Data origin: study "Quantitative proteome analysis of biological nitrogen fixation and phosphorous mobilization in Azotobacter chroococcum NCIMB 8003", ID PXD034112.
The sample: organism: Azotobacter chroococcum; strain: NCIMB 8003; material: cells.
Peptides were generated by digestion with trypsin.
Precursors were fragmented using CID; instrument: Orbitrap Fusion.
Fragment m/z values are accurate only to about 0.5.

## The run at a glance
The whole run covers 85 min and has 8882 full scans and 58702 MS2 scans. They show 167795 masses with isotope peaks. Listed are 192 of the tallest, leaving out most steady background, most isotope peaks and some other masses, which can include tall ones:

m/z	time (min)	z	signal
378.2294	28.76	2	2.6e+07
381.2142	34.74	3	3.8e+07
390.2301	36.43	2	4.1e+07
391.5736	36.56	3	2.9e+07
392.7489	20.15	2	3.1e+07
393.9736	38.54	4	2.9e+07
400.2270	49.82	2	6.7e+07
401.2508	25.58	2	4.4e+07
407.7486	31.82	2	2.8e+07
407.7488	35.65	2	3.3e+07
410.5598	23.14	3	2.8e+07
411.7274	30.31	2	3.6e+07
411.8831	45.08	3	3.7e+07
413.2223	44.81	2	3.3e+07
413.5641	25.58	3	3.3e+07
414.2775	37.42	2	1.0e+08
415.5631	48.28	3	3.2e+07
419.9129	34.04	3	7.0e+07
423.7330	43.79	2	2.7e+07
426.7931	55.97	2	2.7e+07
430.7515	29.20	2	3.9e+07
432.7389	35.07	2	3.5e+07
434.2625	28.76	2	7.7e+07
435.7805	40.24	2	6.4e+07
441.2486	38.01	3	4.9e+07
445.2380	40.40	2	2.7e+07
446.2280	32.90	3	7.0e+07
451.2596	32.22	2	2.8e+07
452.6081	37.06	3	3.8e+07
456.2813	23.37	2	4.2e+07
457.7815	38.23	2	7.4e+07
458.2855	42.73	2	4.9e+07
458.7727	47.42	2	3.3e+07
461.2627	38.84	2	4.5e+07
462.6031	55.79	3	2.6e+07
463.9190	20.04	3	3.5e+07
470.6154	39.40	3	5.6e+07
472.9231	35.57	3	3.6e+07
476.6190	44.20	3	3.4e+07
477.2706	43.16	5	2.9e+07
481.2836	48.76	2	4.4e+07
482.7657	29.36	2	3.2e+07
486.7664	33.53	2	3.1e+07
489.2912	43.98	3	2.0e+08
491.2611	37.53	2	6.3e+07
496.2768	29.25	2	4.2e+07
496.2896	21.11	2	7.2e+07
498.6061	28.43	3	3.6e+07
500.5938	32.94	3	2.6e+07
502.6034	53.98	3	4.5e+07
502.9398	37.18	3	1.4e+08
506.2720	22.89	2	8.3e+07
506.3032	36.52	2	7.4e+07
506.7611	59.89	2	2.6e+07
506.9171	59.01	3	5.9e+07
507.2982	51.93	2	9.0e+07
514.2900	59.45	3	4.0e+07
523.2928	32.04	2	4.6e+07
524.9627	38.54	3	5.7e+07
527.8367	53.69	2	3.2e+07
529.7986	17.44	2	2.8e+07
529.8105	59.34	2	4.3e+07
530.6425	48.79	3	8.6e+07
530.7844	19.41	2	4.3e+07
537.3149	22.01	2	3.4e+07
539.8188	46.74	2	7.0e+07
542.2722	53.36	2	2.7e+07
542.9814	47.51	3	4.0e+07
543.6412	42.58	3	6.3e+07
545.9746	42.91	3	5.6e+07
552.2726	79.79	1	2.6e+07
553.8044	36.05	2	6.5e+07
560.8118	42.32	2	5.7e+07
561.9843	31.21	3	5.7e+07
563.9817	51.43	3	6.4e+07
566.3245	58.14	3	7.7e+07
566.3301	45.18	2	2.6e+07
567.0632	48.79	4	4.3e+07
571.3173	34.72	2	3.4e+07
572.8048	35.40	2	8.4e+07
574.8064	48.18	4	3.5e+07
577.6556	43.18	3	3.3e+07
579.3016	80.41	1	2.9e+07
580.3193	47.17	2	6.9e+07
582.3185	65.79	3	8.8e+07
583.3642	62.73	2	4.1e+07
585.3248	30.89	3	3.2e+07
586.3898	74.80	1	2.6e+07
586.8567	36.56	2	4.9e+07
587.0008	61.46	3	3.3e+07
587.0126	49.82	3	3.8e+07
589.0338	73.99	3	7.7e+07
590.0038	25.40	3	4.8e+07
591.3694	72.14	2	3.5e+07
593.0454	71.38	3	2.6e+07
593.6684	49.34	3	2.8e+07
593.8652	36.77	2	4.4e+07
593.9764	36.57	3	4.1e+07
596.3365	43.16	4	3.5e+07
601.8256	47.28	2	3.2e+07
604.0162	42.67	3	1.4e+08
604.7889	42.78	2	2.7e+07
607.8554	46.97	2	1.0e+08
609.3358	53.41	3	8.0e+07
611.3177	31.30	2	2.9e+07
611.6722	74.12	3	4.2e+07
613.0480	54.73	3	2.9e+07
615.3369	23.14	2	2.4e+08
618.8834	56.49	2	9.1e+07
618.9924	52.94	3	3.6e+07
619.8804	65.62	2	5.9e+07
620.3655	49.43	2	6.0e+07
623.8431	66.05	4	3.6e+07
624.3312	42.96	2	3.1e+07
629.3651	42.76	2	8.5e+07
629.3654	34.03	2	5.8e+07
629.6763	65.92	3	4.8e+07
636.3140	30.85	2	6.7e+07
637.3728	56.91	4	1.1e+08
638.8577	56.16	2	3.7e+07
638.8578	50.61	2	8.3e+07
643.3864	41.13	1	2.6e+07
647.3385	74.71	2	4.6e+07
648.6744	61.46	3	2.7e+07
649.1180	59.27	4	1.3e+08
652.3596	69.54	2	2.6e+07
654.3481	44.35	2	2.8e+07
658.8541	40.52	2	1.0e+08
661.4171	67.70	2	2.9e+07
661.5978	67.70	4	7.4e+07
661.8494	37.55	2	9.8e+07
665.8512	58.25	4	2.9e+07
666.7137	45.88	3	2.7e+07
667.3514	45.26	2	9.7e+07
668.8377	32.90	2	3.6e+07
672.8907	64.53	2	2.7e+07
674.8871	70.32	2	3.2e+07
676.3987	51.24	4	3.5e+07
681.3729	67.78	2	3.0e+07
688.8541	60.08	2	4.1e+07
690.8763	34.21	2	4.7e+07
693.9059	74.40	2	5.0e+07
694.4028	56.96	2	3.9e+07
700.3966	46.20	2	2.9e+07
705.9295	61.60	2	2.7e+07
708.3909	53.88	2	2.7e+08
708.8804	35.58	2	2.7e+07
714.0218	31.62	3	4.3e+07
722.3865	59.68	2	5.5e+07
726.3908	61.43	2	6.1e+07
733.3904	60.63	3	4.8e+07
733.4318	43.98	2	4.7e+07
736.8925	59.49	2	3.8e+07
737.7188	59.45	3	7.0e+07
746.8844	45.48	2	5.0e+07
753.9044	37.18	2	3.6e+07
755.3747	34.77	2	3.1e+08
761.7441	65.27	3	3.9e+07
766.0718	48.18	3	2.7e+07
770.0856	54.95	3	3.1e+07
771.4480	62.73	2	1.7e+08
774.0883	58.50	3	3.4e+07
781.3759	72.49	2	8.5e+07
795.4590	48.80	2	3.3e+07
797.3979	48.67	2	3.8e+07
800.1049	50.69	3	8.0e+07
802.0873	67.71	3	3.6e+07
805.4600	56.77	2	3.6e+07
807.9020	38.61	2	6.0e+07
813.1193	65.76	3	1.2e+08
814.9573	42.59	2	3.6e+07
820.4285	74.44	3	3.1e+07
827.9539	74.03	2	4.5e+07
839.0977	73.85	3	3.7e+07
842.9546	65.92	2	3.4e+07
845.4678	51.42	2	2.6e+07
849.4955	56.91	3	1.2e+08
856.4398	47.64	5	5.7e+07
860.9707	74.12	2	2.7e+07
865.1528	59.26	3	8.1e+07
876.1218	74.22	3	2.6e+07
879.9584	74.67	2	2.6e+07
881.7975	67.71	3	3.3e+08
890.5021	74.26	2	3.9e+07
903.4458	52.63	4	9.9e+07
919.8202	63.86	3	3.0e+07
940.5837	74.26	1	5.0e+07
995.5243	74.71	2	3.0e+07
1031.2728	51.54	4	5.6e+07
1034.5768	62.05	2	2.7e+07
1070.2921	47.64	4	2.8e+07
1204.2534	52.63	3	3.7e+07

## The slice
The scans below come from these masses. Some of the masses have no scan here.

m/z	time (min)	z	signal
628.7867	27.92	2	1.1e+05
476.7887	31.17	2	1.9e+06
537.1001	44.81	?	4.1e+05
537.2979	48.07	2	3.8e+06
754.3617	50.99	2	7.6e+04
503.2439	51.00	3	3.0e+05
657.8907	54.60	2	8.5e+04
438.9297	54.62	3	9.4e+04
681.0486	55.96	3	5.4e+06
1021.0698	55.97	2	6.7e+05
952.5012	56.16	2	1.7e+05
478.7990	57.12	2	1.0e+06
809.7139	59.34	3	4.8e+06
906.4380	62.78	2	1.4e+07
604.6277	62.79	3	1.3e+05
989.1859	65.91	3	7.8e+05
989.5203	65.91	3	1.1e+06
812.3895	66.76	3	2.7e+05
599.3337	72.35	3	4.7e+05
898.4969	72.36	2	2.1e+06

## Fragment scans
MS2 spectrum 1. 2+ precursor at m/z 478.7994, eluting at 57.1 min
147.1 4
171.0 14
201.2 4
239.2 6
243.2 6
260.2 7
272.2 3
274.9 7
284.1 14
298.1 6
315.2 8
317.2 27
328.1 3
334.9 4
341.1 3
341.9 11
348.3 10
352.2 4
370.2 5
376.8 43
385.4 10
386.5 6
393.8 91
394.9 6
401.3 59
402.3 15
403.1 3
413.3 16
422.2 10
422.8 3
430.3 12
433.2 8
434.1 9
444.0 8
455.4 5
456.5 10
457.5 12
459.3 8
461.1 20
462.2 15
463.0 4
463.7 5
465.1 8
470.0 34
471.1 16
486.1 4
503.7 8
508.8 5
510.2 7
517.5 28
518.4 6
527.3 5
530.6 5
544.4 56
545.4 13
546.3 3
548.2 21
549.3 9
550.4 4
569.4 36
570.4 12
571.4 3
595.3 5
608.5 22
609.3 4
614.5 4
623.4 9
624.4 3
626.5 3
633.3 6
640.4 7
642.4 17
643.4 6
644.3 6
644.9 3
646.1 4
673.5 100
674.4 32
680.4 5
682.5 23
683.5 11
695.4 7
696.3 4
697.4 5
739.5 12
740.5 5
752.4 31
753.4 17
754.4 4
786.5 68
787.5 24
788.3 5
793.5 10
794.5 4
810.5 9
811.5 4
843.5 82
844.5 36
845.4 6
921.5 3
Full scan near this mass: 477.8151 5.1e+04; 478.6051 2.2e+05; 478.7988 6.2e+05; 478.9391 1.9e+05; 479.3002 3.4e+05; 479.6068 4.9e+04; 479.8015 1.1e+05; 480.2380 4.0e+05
Labelled peaks: y1+ +K (147.1), y2+ +L (260.2), y3+ +G (317.2), y4+ +I (430.3), y5+ +N (544.4), y6+ +E (673.5), y7+ +L (786.5), y7++ (393.8), y8+ +G (843.5), y8++ (422.2), b2+ +LG (171.0), b3+ +L (284.1), b4+ +E (413.3), b6+ +NI (640.4), b7+ +G (697.4), b8+ +L (810.5), y2-NH3+ (243.2), b5-NH3+ (510.2), b6-NH3+ (623.4), b7-NH3+ (680.4), b8-NH3+ (793.5), parent-H2O++ (470.0), y5+ 13C (545.4), b6-NH3+ 13C (624.4), y6+ 13C (674.4), y7+ 13C (787.5), b8-NH3+ 13C (794.5), b8+ 13C (811.5), y8+ 13C (844.5)
Candidate: LGLENIGLK 0.75; LGLENIGIK 0.25
Leucine and isoleucine cannot be told apart here.

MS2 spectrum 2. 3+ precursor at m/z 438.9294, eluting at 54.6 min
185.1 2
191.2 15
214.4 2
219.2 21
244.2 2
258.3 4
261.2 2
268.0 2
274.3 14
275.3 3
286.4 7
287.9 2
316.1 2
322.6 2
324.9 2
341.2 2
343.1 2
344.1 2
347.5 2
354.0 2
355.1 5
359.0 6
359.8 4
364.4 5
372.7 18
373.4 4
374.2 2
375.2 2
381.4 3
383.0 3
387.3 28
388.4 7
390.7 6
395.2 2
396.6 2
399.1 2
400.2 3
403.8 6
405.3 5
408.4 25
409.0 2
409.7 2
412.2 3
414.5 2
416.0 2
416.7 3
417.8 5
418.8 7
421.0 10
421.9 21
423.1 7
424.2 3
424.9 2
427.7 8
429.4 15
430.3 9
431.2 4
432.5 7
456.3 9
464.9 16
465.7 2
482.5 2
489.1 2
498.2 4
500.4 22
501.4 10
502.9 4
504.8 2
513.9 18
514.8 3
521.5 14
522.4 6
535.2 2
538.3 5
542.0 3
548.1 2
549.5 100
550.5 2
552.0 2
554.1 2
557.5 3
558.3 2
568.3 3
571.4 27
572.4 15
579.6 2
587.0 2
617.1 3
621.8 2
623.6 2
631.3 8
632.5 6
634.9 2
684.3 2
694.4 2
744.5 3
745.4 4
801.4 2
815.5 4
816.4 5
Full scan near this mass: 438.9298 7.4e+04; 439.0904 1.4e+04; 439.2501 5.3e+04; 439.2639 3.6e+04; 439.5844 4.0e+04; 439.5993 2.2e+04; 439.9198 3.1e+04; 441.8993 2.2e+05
Labelled peaks: y2+ +VR (274.3), y3+ +L (387.3), y4+ +L (500.4), y5+ +A (571.4), b5+ (631.3), b6+ +L (744.5), b6++ (372.7), b8++ +AL (464.9), b9++ +L (521.5), b7++ or y7++ (408.4), y3+ 13C (388.4), y4+ 13C (501.4)
Candidate: KDQQMLALLVR 0.99

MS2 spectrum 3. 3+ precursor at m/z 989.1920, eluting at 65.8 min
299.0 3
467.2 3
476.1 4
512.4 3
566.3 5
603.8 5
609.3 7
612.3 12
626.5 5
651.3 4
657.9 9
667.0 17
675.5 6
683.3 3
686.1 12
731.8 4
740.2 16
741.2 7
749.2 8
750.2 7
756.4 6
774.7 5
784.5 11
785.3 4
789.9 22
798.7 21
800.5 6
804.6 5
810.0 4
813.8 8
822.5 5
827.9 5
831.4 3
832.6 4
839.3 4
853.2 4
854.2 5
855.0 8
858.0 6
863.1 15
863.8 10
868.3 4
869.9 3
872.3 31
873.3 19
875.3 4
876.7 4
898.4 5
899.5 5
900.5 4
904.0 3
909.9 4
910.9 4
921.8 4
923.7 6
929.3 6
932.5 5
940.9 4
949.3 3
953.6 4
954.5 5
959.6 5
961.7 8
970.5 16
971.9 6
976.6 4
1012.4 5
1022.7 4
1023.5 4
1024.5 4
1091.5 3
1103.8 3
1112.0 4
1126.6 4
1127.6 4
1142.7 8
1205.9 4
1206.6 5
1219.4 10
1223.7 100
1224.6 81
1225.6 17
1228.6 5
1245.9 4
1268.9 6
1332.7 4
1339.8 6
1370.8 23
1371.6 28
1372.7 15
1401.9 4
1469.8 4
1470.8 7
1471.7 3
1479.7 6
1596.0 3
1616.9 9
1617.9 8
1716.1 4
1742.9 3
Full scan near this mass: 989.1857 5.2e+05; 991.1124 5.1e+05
Labelled peaks: y4+ (512.4), y6+ +GN (683.3), y7+ +T (784.5), y8+ +N (898.4), y10+ +DL (1126.6), y11+ +P (1223.7), y11++ (612.3), y12+ +F (1370.8), y12++ (686.1), y13+ +V (1469.8), y14+ +F (1616.9), b8+ (822.5), b14++ (675.5), b15++ +F (749.2), b16+ +V (1596.0), b16++ (798.7), b17+ +F (1742.9), b17++ (872.3), b8-H2O+ (804.6), b15-H2O++ (740.2), b17-H2O++ (863.1), b16-H2O++ or b16-NH3++ (789.9), y7+ 13C (785.3), y11+ 13C (1224.6), y14+ 13C (1617.9)
Candidate: QKAPNSPVAGQATVFVFPDLNTGNTTYK 0.90

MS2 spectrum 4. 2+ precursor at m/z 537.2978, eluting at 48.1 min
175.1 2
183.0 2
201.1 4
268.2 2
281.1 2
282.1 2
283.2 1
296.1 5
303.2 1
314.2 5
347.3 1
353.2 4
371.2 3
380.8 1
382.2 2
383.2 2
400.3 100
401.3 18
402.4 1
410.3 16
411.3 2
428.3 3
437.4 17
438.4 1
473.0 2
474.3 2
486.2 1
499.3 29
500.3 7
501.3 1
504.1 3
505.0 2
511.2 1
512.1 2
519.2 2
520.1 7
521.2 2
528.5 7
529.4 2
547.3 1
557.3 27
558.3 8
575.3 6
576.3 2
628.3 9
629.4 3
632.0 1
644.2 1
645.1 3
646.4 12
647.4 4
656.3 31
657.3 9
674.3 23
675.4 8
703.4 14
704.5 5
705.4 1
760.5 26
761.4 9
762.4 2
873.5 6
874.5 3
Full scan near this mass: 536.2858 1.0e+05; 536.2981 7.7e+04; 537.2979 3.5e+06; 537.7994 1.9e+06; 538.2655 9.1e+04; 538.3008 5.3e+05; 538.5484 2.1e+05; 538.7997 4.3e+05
Labelled peaks: y3+ +PQR (400.3), y4+ +V (499.3), y5+ +F (646.4), y6+ +G (703.4), y7+ +G (760.5), y8+ +L (873.5), y8++ (437.4), b2+ +EA (201.1), b3+ +L (314.2), b4+ +G (371.2), b5+ +G (428.3), b6+ +F (575.3), b7+ +V (674.3), y3-H2O+ (382.2), y5-H2O+ (628.3), b3-H2O+ (296.1), b4-H2O+ (353.2), b5-H2O+ (410.3), b6-H2O+ (557.3), b7-H2O+ (656.3), y3+ 13C (401.3), b5-H2O+ 13C (411.3), y4+ 13C (500.3), b6-H2O+ 13C (558.3), b6+ 13C (576.3), y5+ 13C (647.4), b7-H2O+ 13C (657.3), b7+ 13C (675.4), y6+ 13C (704.5), y7+ 13C (761.4), y8+ 13C (874.5)
Candidate: EALGGFVPQR 0.99

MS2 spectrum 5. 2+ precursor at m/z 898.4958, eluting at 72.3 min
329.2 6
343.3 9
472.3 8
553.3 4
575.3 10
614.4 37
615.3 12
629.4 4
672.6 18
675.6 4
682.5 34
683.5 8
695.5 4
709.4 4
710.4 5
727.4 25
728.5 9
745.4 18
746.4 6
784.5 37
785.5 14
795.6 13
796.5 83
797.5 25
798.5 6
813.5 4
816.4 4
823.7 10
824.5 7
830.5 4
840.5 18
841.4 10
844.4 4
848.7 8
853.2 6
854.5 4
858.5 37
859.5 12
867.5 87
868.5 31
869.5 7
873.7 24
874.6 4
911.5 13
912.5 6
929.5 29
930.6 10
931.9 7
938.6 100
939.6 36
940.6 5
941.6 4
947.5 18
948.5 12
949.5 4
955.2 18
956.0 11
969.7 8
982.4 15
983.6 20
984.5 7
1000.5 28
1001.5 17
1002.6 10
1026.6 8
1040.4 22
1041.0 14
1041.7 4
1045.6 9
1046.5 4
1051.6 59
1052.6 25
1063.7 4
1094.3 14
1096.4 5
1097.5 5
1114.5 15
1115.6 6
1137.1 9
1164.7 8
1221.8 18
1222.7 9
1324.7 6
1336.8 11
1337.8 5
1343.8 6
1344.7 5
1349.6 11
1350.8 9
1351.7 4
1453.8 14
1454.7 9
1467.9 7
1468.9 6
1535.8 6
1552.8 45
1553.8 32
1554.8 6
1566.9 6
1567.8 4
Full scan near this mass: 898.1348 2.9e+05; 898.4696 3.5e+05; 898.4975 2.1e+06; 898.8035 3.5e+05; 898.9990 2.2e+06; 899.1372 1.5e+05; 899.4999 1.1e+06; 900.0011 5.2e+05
Labelled peaks: y3+ +VPK (343.3), y4+ +E (472.3), y6+ +PI (682.5), y7+ +N (796.5), y8+ +A (867.5), y9+ +A (938.6), y10+ +L (1051.6), y11+ +L (1164.7), y12+ +G (1221.8), y13+ +D (1336.8), y14+ +M (1467.9), y15+ +V (1566.9), b3+ +TQV (329.2), b5+ +MD (575.3), b7+ +GL (745.4), b8+ +L (858.5), b9+ +A (929.5), b10+ +A (1000.5), b11+ +N (1114.5), b13+ +PI (1324.7), b14+ +E (1453.8), b15+ +V (1552.8), b6-H2O+ (614.4), b7-H2O+ (727.4), b8-H2O+ (840.5), b9-H2O+ (911.5), b10-H2O+ (982.4), b11-NH3+ (1097.5), b15-NH3+ (1535.8), a8+ (830.5), y6+ 13C (683.5), b7-H2O+ 13C (728.5), b7+ 13C (746.4), y7+ 13C (797.5), b8+ 13C (859.5), y8+ 13C (868.5), b9+ 13C (930.6), y9+ 13C (939.6), b10+ 13C (1001.5), y10+ 13C (1052.6), b11+ 13C (1115.6), y12+ 13C (1222.7), y13+ 13C (1337.8), b14+ 13C (1454.7), y14+ 13C (1468.9), b15+ 13C (1553.8), y15+ 13C (1567.8)
Candidate: TQVMDGLLAANPIEVPK 0.99

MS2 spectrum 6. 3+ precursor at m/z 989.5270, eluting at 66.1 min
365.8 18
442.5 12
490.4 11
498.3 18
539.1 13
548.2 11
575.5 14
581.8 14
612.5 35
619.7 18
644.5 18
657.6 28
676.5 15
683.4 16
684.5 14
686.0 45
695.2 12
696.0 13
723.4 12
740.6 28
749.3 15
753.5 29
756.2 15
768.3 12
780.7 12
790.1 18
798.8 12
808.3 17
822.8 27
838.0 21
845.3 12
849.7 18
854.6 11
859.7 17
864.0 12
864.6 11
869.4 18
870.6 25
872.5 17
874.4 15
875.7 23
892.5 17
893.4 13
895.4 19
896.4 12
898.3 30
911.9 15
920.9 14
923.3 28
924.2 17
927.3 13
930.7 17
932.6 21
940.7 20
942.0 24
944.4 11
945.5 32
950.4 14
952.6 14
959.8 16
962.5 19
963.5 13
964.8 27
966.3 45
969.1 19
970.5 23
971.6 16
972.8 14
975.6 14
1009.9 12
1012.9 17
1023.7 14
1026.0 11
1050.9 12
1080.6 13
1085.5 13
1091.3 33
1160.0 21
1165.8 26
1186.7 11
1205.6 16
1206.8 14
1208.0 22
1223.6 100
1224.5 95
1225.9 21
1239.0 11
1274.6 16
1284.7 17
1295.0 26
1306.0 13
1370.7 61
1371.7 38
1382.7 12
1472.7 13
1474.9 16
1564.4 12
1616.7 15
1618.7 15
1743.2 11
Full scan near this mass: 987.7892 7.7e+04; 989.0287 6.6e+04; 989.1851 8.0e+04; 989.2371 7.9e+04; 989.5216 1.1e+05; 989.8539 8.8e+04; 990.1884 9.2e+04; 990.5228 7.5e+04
Labelled peaks: y6+ (683.4), y8+ +NT (898.3), y11+ +PDL (1223.6), y11++ (612.5), y12+ +F (1370.7), y12++ (686.0), y14+ +FV (1616.7), b7+ (723.4), b10+ +VAG (950.4), b12++ +QA (575.5), b15++ +TVF (749.3), b16++ +V (798.8), b21++ (1091.3), y11+ 13C (1224.5), y12+ 13C (1371.7)
Candidate: QKAPNSPVAGQATVFVFPDLNTGNTTYK isolated at M+1 0.80; QKAPNSPVAGQ[Deamidated]ATVFVFPDLNTGNTTYK 0.05
The 1 Da shift has two readings: isotope or deamidation.

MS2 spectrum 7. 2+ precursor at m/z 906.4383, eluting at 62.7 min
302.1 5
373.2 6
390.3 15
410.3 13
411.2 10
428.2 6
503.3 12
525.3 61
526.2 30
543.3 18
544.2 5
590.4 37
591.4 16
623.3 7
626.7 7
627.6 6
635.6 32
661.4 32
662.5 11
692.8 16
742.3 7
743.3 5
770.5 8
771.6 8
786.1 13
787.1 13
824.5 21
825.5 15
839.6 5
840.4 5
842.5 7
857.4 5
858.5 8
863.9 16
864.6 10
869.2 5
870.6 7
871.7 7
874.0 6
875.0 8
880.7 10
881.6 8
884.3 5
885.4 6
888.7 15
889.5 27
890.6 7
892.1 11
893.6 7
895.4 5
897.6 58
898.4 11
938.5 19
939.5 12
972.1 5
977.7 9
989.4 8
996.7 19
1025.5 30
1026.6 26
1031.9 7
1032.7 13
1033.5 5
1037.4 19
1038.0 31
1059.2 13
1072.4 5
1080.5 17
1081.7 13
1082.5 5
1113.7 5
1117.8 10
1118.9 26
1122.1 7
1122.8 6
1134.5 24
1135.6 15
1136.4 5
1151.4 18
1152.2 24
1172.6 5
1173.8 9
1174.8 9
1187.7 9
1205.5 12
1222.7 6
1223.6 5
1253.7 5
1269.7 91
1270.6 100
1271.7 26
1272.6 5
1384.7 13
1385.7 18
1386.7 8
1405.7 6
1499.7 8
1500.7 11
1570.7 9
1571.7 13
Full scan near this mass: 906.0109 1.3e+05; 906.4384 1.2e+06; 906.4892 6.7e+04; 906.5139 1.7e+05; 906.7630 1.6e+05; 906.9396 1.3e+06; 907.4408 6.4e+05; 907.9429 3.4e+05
Labelled peaks: y3+ +NEK (390.3), y4+ +L (503.3), y5+ +S (590.4), y6+ +A (661.4), y7+ +Y (824.5), y8+ +N (938.5), y9+ +S (1025.5), y10+ +F (1172.6), y11+ +P (1269.7), y11++ (635.6), y12+ +D (1384.7), y12++ (692.8), y13+ +D (1499.7), y14+ +A (1570.7), y14++ (786.1), y15++ +L (842.5), b4+ (428.2), b5+ +D (543.3), b11+ (1222.7), y3-NH3+ (373.2), b4-H2O+ (410.3), b5-H2O+ (525.3), b6-NH3+ (623.3), b7-NH3+ (770.5), b8-NH3+ (857.4), b10-NH3+ (1134.5), b11-NH3+ (1205.5), b13-NH3+ (1405.7), parent-H2O++ (897.6), b5+ 13C (544.2), y5+ 13C (591.4), y6+ 13C (662.5), y7+ 13C (825.5), y8+ 13C (939.5), b10-NH3+ 13C (1135.6), b11+ 13C (1223.6)
Candidate: QLADDPFSNYASLNEK 0.99

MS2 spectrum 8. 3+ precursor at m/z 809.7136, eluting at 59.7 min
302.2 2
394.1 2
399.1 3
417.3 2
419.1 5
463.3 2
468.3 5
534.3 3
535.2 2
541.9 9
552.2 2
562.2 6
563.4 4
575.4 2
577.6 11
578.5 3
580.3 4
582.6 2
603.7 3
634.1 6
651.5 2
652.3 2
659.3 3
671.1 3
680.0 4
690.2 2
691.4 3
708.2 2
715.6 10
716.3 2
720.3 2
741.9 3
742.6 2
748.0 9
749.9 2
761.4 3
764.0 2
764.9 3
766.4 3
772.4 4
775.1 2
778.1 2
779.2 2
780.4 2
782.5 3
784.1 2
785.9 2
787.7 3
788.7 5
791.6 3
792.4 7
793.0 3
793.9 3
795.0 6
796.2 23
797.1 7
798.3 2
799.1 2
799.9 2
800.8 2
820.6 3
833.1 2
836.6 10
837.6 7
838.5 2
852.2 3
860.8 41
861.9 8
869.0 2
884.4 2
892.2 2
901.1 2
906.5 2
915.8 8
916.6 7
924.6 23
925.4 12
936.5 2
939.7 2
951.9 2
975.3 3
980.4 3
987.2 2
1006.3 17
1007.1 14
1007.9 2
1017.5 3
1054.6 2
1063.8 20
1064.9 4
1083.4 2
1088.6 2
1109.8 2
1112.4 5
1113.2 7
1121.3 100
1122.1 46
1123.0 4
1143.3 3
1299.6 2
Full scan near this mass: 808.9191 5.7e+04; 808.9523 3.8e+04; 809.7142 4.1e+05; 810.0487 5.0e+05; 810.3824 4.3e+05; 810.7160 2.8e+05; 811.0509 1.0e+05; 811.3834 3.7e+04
Labelled peaks: nothing assigned
Candidate: not identified

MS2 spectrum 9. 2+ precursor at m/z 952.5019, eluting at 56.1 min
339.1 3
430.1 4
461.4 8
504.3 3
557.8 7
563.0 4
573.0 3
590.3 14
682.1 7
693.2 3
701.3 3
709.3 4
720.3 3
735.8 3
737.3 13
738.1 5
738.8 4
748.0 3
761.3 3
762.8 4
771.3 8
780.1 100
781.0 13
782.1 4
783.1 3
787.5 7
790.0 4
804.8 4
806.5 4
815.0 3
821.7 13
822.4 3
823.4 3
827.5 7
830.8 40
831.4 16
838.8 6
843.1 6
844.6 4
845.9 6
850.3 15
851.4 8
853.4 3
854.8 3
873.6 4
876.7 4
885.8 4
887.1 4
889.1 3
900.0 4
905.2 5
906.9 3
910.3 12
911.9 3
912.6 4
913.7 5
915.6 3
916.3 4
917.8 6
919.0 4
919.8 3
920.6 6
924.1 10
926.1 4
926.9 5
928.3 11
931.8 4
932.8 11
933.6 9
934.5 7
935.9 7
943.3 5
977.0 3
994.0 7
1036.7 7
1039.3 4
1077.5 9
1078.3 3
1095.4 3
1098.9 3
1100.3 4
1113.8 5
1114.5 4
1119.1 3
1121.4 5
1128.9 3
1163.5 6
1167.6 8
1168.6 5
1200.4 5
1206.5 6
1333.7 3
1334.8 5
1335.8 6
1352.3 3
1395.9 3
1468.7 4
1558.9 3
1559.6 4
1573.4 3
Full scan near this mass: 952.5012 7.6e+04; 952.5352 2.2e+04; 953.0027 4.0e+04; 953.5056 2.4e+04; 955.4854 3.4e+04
Labelled peaks: y4+ (461.4), y5+ +E (590.3), y6+ +F (737.3), y7+ +L (850.3), y9+ +QV (1077.5), y11+ +QQ (1333.7), y13+ +PQ (1558.9), y13++ (780.1), y14++ +T (830.8), b7+ (827.5), b10+ +QVL (1167.6), y6-NH3+ (720.3), y14-H2O++ (821.7), b9-H2O+ (1036.7), y7+ 13C (851.4), y9+ 13C (1078.3), b10+ 13C (1168.6)
Candidate: LMTPQQQQVLFENTAR 0.99

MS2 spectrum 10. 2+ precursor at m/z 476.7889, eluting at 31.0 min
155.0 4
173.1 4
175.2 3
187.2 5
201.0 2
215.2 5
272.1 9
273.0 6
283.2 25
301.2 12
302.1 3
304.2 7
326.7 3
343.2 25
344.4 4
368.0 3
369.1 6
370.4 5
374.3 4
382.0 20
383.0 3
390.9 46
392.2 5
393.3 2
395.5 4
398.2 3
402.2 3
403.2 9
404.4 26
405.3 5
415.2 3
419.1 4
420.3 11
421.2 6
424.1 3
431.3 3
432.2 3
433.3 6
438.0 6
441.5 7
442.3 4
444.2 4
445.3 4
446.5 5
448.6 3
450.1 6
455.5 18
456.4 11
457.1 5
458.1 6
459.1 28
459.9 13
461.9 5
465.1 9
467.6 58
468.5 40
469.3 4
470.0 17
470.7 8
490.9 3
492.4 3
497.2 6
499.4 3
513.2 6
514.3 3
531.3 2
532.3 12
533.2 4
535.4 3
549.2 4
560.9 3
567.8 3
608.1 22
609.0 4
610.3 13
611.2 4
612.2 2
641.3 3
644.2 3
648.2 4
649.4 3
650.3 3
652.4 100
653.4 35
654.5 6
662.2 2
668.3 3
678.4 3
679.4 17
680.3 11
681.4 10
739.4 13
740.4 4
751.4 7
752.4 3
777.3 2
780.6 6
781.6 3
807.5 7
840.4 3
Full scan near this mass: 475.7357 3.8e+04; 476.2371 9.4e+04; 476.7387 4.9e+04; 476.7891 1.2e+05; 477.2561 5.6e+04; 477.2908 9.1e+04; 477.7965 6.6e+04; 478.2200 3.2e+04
Labelled peaks: y1+ +R (175.2), y2+ +P (272.1), y3+ +A (343.2), y6+ +PVL (652.4), y7+ +Q (780.6), y7++ (390.9), b2+ +AT (173.1), b3+ +Q (301.2), b4+ +P (398.2), b5+ +V (497.2), b6+ +L (610.3), b7+ +A (681.4), b3-H2O+ (283.2), parent-H2O++ (467.6), b6+ 13C (611.2), y6+ 13C (653.4), y7+ 13C (781.6)
Candidate: ATQPVLAPR 0.99

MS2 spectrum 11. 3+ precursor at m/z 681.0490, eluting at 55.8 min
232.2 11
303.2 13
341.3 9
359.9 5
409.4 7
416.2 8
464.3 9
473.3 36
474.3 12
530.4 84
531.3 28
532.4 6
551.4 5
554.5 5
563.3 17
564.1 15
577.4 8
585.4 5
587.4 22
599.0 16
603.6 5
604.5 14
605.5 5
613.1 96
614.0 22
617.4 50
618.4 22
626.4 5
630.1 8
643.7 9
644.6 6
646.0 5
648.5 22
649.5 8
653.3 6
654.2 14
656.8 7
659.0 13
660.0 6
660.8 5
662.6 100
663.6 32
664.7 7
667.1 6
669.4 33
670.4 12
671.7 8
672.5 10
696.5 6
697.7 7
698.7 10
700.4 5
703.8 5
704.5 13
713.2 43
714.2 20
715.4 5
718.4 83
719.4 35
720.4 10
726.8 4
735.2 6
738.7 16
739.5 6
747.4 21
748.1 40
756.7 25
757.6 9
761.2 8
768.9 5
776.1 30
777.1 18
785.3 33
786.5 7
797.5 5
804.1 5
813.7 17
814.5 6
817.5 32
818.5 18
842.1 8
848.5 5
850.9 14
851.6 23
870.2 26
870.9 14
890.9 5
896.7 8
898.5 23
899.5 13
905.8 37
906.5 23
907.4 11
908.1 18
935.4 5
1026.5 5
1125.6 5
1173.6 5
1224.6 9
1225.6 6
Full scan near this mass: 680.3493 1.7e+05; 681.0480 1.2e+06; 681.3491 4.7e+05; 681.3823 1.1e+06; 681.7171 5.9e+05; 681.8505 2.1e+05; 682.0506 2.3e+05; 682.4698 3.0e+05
Labelled peaks: y2+ +GR (232.2), y3+ +A (303.2), y4+ +I (416.2), y5+ +G (473.3), y6+ +G (530.4), y7+ +S (617.4), y8+ +T (718.4), y9+ +V (817.5), y9++ (409.4), y18++ (850.9), b3+ +NLL (341.3), b7+ (696.5), b11+ (1125.6), b11++ (563.3), b12+ +V (1224.6), b12++ (613.1), b13++ +V (662.6), b14++ +T (713.2), b15++ +S (756.7), b16++ +G (785.3), b18++ +GI (870.2), b19++ +A (905.8), y8-H2O+ (700.4), b6-NH3+ (551.4), b15-H2O++ (747.4), b16-H2O++ (776.1), b17++ or y17-H2O++ (813.7), y10-H2O+ or y19-H2O++ (898.5), y5+ 13C (474.3), y6+ 13C (531.3), y7+ 13C (618.4), y8+ 13C (719.4), y9+ 13C (818.5), b12+ 13C (1225.6)
Candidate: NLLGGLQKGDEVVTSGGIAGR 0.99

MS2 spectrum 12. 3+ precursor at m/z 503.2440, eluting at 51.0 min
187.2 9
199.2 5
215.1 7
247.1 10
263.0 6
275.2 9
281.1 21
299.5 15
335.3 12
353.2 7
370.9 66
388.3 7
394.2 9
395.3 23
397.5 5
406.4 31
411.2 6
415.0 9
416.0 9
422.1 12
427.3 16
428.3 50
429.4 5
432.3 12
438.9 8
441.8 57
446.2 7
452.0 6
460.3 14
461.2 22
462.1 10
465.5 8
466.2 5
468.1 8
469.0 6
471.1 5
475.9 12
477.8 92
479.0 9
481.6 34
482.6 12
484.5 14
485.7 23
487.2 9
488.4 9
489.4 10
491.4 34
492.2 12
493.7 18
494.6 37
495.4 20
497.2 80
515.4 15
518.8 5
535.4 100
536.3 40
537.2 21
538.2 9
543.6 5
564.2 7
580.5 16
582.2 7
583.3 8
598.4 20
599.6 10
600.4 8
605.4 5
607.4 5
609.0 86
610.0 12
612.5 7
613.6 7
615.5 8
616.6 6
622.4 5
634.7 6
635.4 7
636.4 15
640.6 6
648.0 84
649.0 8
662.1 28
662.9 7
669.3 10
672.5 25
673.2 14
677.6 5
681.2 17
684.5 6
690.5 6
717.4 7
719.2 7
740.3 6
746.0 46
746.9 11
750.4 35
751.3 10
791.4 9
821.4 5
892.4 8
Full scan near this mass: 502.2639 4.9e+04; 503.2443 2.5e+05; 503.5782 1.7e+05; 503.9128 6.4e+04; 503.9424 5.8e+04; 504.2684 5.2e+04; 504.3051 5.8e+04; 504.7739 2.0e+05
Labelled peaks: y2+ +QK (275.2), y3+ +W (461.2), y4+ +H (598.4), y5+ +A (669.3), y6+ +A (740.3), y6++ (370.9), y7++ +D (428.3), y8++ +V (477.8), y9++ +D (535.4), y10++ +F (609.0), y10+++ (406.4), y11++ +Y (690.5), b11++ or y11-H2O++ (681.2), parent-H2O+++ (497.2)
Candidate: QYFDVDAAHWQK 0.99

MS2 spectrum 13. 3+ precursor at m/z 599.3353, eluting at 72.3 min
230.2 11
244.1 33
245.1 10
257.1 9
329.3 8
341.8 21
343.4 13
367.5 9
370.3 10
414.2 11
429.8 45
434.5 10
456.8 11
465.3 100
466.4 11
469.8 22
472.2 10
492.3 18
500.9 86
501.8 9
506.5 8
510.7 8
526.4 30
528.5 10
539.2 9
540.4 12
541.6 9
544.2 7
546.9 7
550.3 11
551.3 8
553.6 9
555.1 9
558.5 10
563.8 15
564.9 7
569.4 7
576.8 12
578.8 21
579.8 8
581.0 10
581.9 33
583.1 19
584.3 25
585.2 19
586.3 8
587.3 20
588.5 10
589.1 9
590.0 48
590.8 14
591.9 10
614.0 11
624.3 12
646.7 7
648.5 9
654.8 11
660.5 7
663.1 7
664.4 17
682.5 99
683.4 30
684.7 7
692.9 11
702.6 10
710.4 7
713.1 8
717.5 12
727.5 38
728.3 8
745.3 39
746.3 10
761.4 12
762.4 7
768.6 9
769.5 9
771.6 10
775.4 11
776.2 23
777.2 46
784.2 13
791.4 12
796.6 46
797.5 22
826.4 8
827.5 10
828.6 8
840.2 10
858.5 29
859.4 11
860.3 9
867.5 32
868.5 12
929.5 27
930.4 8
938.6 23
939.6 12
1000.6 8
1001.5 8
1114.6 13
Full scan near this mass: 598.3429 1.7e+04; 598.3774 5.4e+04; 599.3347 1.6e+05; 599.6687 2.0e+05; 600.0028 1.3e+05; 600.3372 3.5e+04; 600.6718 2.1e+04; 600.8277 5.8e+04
The same neutral mass as scan 5, in a different charge state and at about the same time. Shared peaks include that scan's b9+, b10+, b11+, y3+, y6+, y7+, y8+ and y9+.
Labelled peaks: y2+ +PK (244.1), y3+ +V (343.4), y6+ +PIE (682.5), y7+ +N (796.6), y8+ +A (867.5), y8++ (434.5), y9+ +A (938.6), y9++ (469.8), y10++ +L (526.4), y15++ (784.2), b2+ +TQ (230.2), b3+ +V (329.3), b7+ (745.3), b8+ +L (858.5), b8++ (429.8), b9+ +A (929.5), b9++ (465.3), b10+ +A (1000.6), b10++ (500.9), b11+ +N (1114.6), b13++ +PI (663.1), b14++ +E (727.5), b15++ +V (777.2), y6-H2O+ (664.4), y6+ 13C (683.4), b7+ 13C (746.3), y7+ 13C (797.5), b8+ 13C (859.4), y8+ 13C (868.5), b9+ 13C (930.4), y9+ 13C (939.6)
Candidate: TQVMDGLLAANPIEVPK 0.99

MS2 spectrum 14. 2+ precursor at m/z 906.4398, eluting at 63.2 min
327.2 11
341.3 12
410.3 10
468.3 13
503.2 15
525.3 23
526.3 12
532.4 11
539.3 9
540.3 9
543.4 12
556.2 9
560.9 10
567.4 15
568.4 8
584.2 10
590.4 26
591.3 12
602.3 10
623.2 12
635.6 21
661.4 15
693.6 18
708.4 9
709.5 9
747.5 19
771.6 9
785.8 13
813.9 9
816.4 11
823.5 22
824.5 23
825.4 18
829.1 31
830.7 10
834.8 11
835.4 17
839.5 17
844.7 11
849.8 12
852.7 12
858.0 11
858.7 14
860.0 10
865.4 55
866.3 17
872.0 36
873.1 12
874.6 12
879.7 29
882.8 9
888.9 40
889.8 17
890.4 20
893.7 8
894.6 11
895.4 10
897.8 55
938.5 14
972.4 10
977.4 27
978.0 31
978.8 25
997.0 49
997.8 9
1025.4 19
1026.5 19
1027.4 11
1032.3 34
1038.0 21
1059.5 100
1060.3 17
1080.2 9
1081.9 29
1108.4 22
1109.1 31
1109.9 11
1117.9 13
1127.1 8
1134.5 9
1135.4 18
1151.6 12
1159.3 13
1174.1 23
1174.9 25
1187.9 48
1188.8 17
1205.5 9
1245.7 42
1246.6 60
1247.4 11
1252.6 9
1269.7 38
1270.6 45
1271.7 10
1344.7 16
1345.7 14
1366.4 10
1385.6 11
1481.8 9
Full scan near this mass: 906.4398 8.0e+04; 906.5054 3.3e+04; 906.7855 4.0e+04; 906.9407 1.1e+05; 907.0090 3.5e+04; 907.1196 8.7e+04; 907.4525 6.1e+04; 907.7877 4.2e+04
Same precursor as scan 7. Recurring here: scan 7's y4+, y5+, y6+, y7+, y8+, y9+, y11+ and y11++.
Labelled peaks: y4+ (503.2), y5+ +S (590.4), y6+ +A (661.4), y7+ +Y (824.5), y8+ +N (938.5), y9+ +S (1025.4), y11+ +PF (1269.7), y11++ (635.6), b5+ (543.4), b8+ +PFS (874.6), b10+ +NY (1151.6), b4-H2O+ (410.3), b5-H2O+ (525.3), b6-NH3+ (623.2), b10-NH3+ (1134.5), b11-NH3+ (1205.5), parent-H2O++ (897.8), y5+ 13C (591.3)
Candidate: QLADDPFSNYASLNEK 0.90

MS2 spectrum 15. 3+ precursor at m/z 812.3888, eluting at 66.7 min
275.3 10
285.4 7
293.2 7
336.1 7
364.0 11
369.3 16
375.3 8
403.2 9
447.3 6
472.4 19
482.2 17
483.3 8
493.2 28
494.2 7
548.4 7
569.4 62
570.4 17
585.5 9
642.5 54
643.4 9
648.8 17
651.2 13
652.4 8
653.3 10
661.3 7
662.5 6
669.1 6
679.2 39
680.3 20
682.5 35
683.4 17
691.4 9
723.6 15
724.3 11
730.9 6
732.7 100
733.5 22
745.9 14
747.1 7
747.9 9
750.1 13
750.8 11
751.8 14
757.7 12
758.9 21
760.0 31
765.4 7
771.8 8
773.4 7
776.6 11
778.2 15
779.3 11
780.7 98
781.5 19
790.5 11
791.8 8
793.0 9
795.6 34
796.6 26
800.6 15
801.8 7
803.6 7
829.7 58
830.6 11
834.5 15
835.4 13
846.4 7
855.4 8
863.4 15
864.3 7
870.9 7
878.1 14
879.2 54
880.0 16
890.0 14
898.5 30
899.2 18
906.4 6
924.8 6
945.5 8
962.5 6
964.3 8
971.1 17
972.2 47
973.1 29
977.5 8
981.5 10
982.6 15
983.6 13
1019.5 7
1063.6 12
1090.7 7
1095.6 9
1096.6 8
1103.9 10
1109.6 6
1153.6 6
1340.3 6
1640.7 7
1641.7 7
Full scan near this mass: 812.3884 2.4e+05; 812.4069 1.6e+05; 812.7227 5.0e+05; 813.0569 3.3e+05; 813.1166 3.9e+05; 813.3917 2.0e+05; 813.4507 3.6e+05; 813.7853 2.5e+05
Labelled peaks: nothing assigned
Candidate: not identified

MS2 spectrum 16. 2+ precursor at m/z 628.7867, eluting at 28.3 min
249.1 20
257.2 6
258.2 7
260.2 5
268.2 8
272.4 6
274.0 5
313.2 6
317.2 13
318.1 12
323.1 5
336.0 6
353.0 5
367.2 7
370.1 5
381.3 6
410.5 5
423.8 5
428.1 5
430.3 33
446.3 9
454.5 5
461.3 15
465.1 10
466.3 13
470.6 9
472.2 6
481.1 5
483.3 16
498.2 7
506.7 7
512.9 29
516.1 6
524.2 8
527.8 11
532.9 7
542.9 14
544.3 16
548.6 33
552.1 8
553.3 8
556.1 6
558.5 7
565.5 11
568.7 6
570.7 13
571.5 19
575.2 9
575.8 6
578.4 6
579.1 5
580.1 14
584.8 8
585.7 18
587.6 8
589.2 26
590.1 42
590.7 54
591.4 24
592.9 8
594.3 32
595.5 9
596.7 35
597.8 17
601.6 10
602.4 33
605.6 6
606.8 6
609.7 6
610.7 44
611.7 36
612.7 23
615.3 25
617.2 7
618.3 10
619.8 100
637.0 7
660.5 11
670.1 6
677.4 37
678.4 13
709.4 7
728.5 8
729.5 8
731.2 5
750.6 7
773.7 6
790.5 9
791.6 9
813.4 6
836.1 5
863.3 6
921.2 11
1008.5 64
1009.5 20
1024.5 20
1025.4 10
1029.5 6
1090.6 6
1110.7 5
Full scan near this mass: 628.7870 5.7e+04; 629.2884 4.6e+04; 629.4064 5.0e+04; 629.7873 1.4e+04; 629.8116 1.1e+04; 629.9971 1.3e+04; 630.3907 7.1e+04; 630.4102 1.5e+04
Labelled peaks: y4+ (461.3), y5+ +S (548.6), y6+ +E (677.4), y7+ +L (790.5), y8+ +M (921.2), y9+ +S (1008.5), b2+ +TM[Oxidation] (249.1), b5+ +SML (580.1), b6+ +E (709.4), y2-H2O+ (258.2), parent-H2O++ (619.8), y6+ 13C (678.4), y9+ 13C (1009.5)
Candidate: TM[Oxidation]SMLESGQEK 0.95

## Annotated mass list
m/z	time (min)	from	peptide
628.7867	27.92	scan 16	TM[Oxidation]SMLESGQEK
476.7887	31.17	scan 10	ATQPVLAPR
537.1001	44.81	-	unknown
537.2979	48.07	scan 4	EALGGFVPQR
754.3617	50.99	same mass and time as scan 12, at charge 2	QYFDVDAAHWQK
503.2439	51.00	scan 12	QYFDVDAAHWQK
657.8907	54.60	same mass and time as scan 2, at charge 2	KDQQMLALLVR
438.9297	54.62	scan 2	KDQQMLALLVR
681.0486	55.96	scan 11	NLLGGLQKGDEVVTSGGIAGR
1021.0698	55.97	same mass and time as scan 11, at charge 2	NLLGGLQKGDEVVTSGGIAGR
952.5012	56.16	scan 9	LMTPQQQQVLFENTAR
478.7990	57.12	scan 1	LGLENIGLK (I or L uncertain)
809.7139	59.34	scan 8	unknown
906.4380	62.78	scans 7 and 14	QLADDPFSNYASLNEK
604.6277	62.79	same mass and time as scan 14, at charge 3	QLADDPFSNYASLNEK
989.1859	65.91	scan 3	QKAPNSPVAGQATVFVFPDLNTGNTTYK
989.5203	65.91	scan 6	QKAPNSPVAGQATVFVFPDLNTGNTTYK isolated at M+1 (uncertain)
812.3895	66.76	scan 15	unknown
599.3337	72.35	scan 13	TQVMDGLLAANPIEVPK
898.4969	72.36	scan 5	TQVMDGLLAANPIEVPK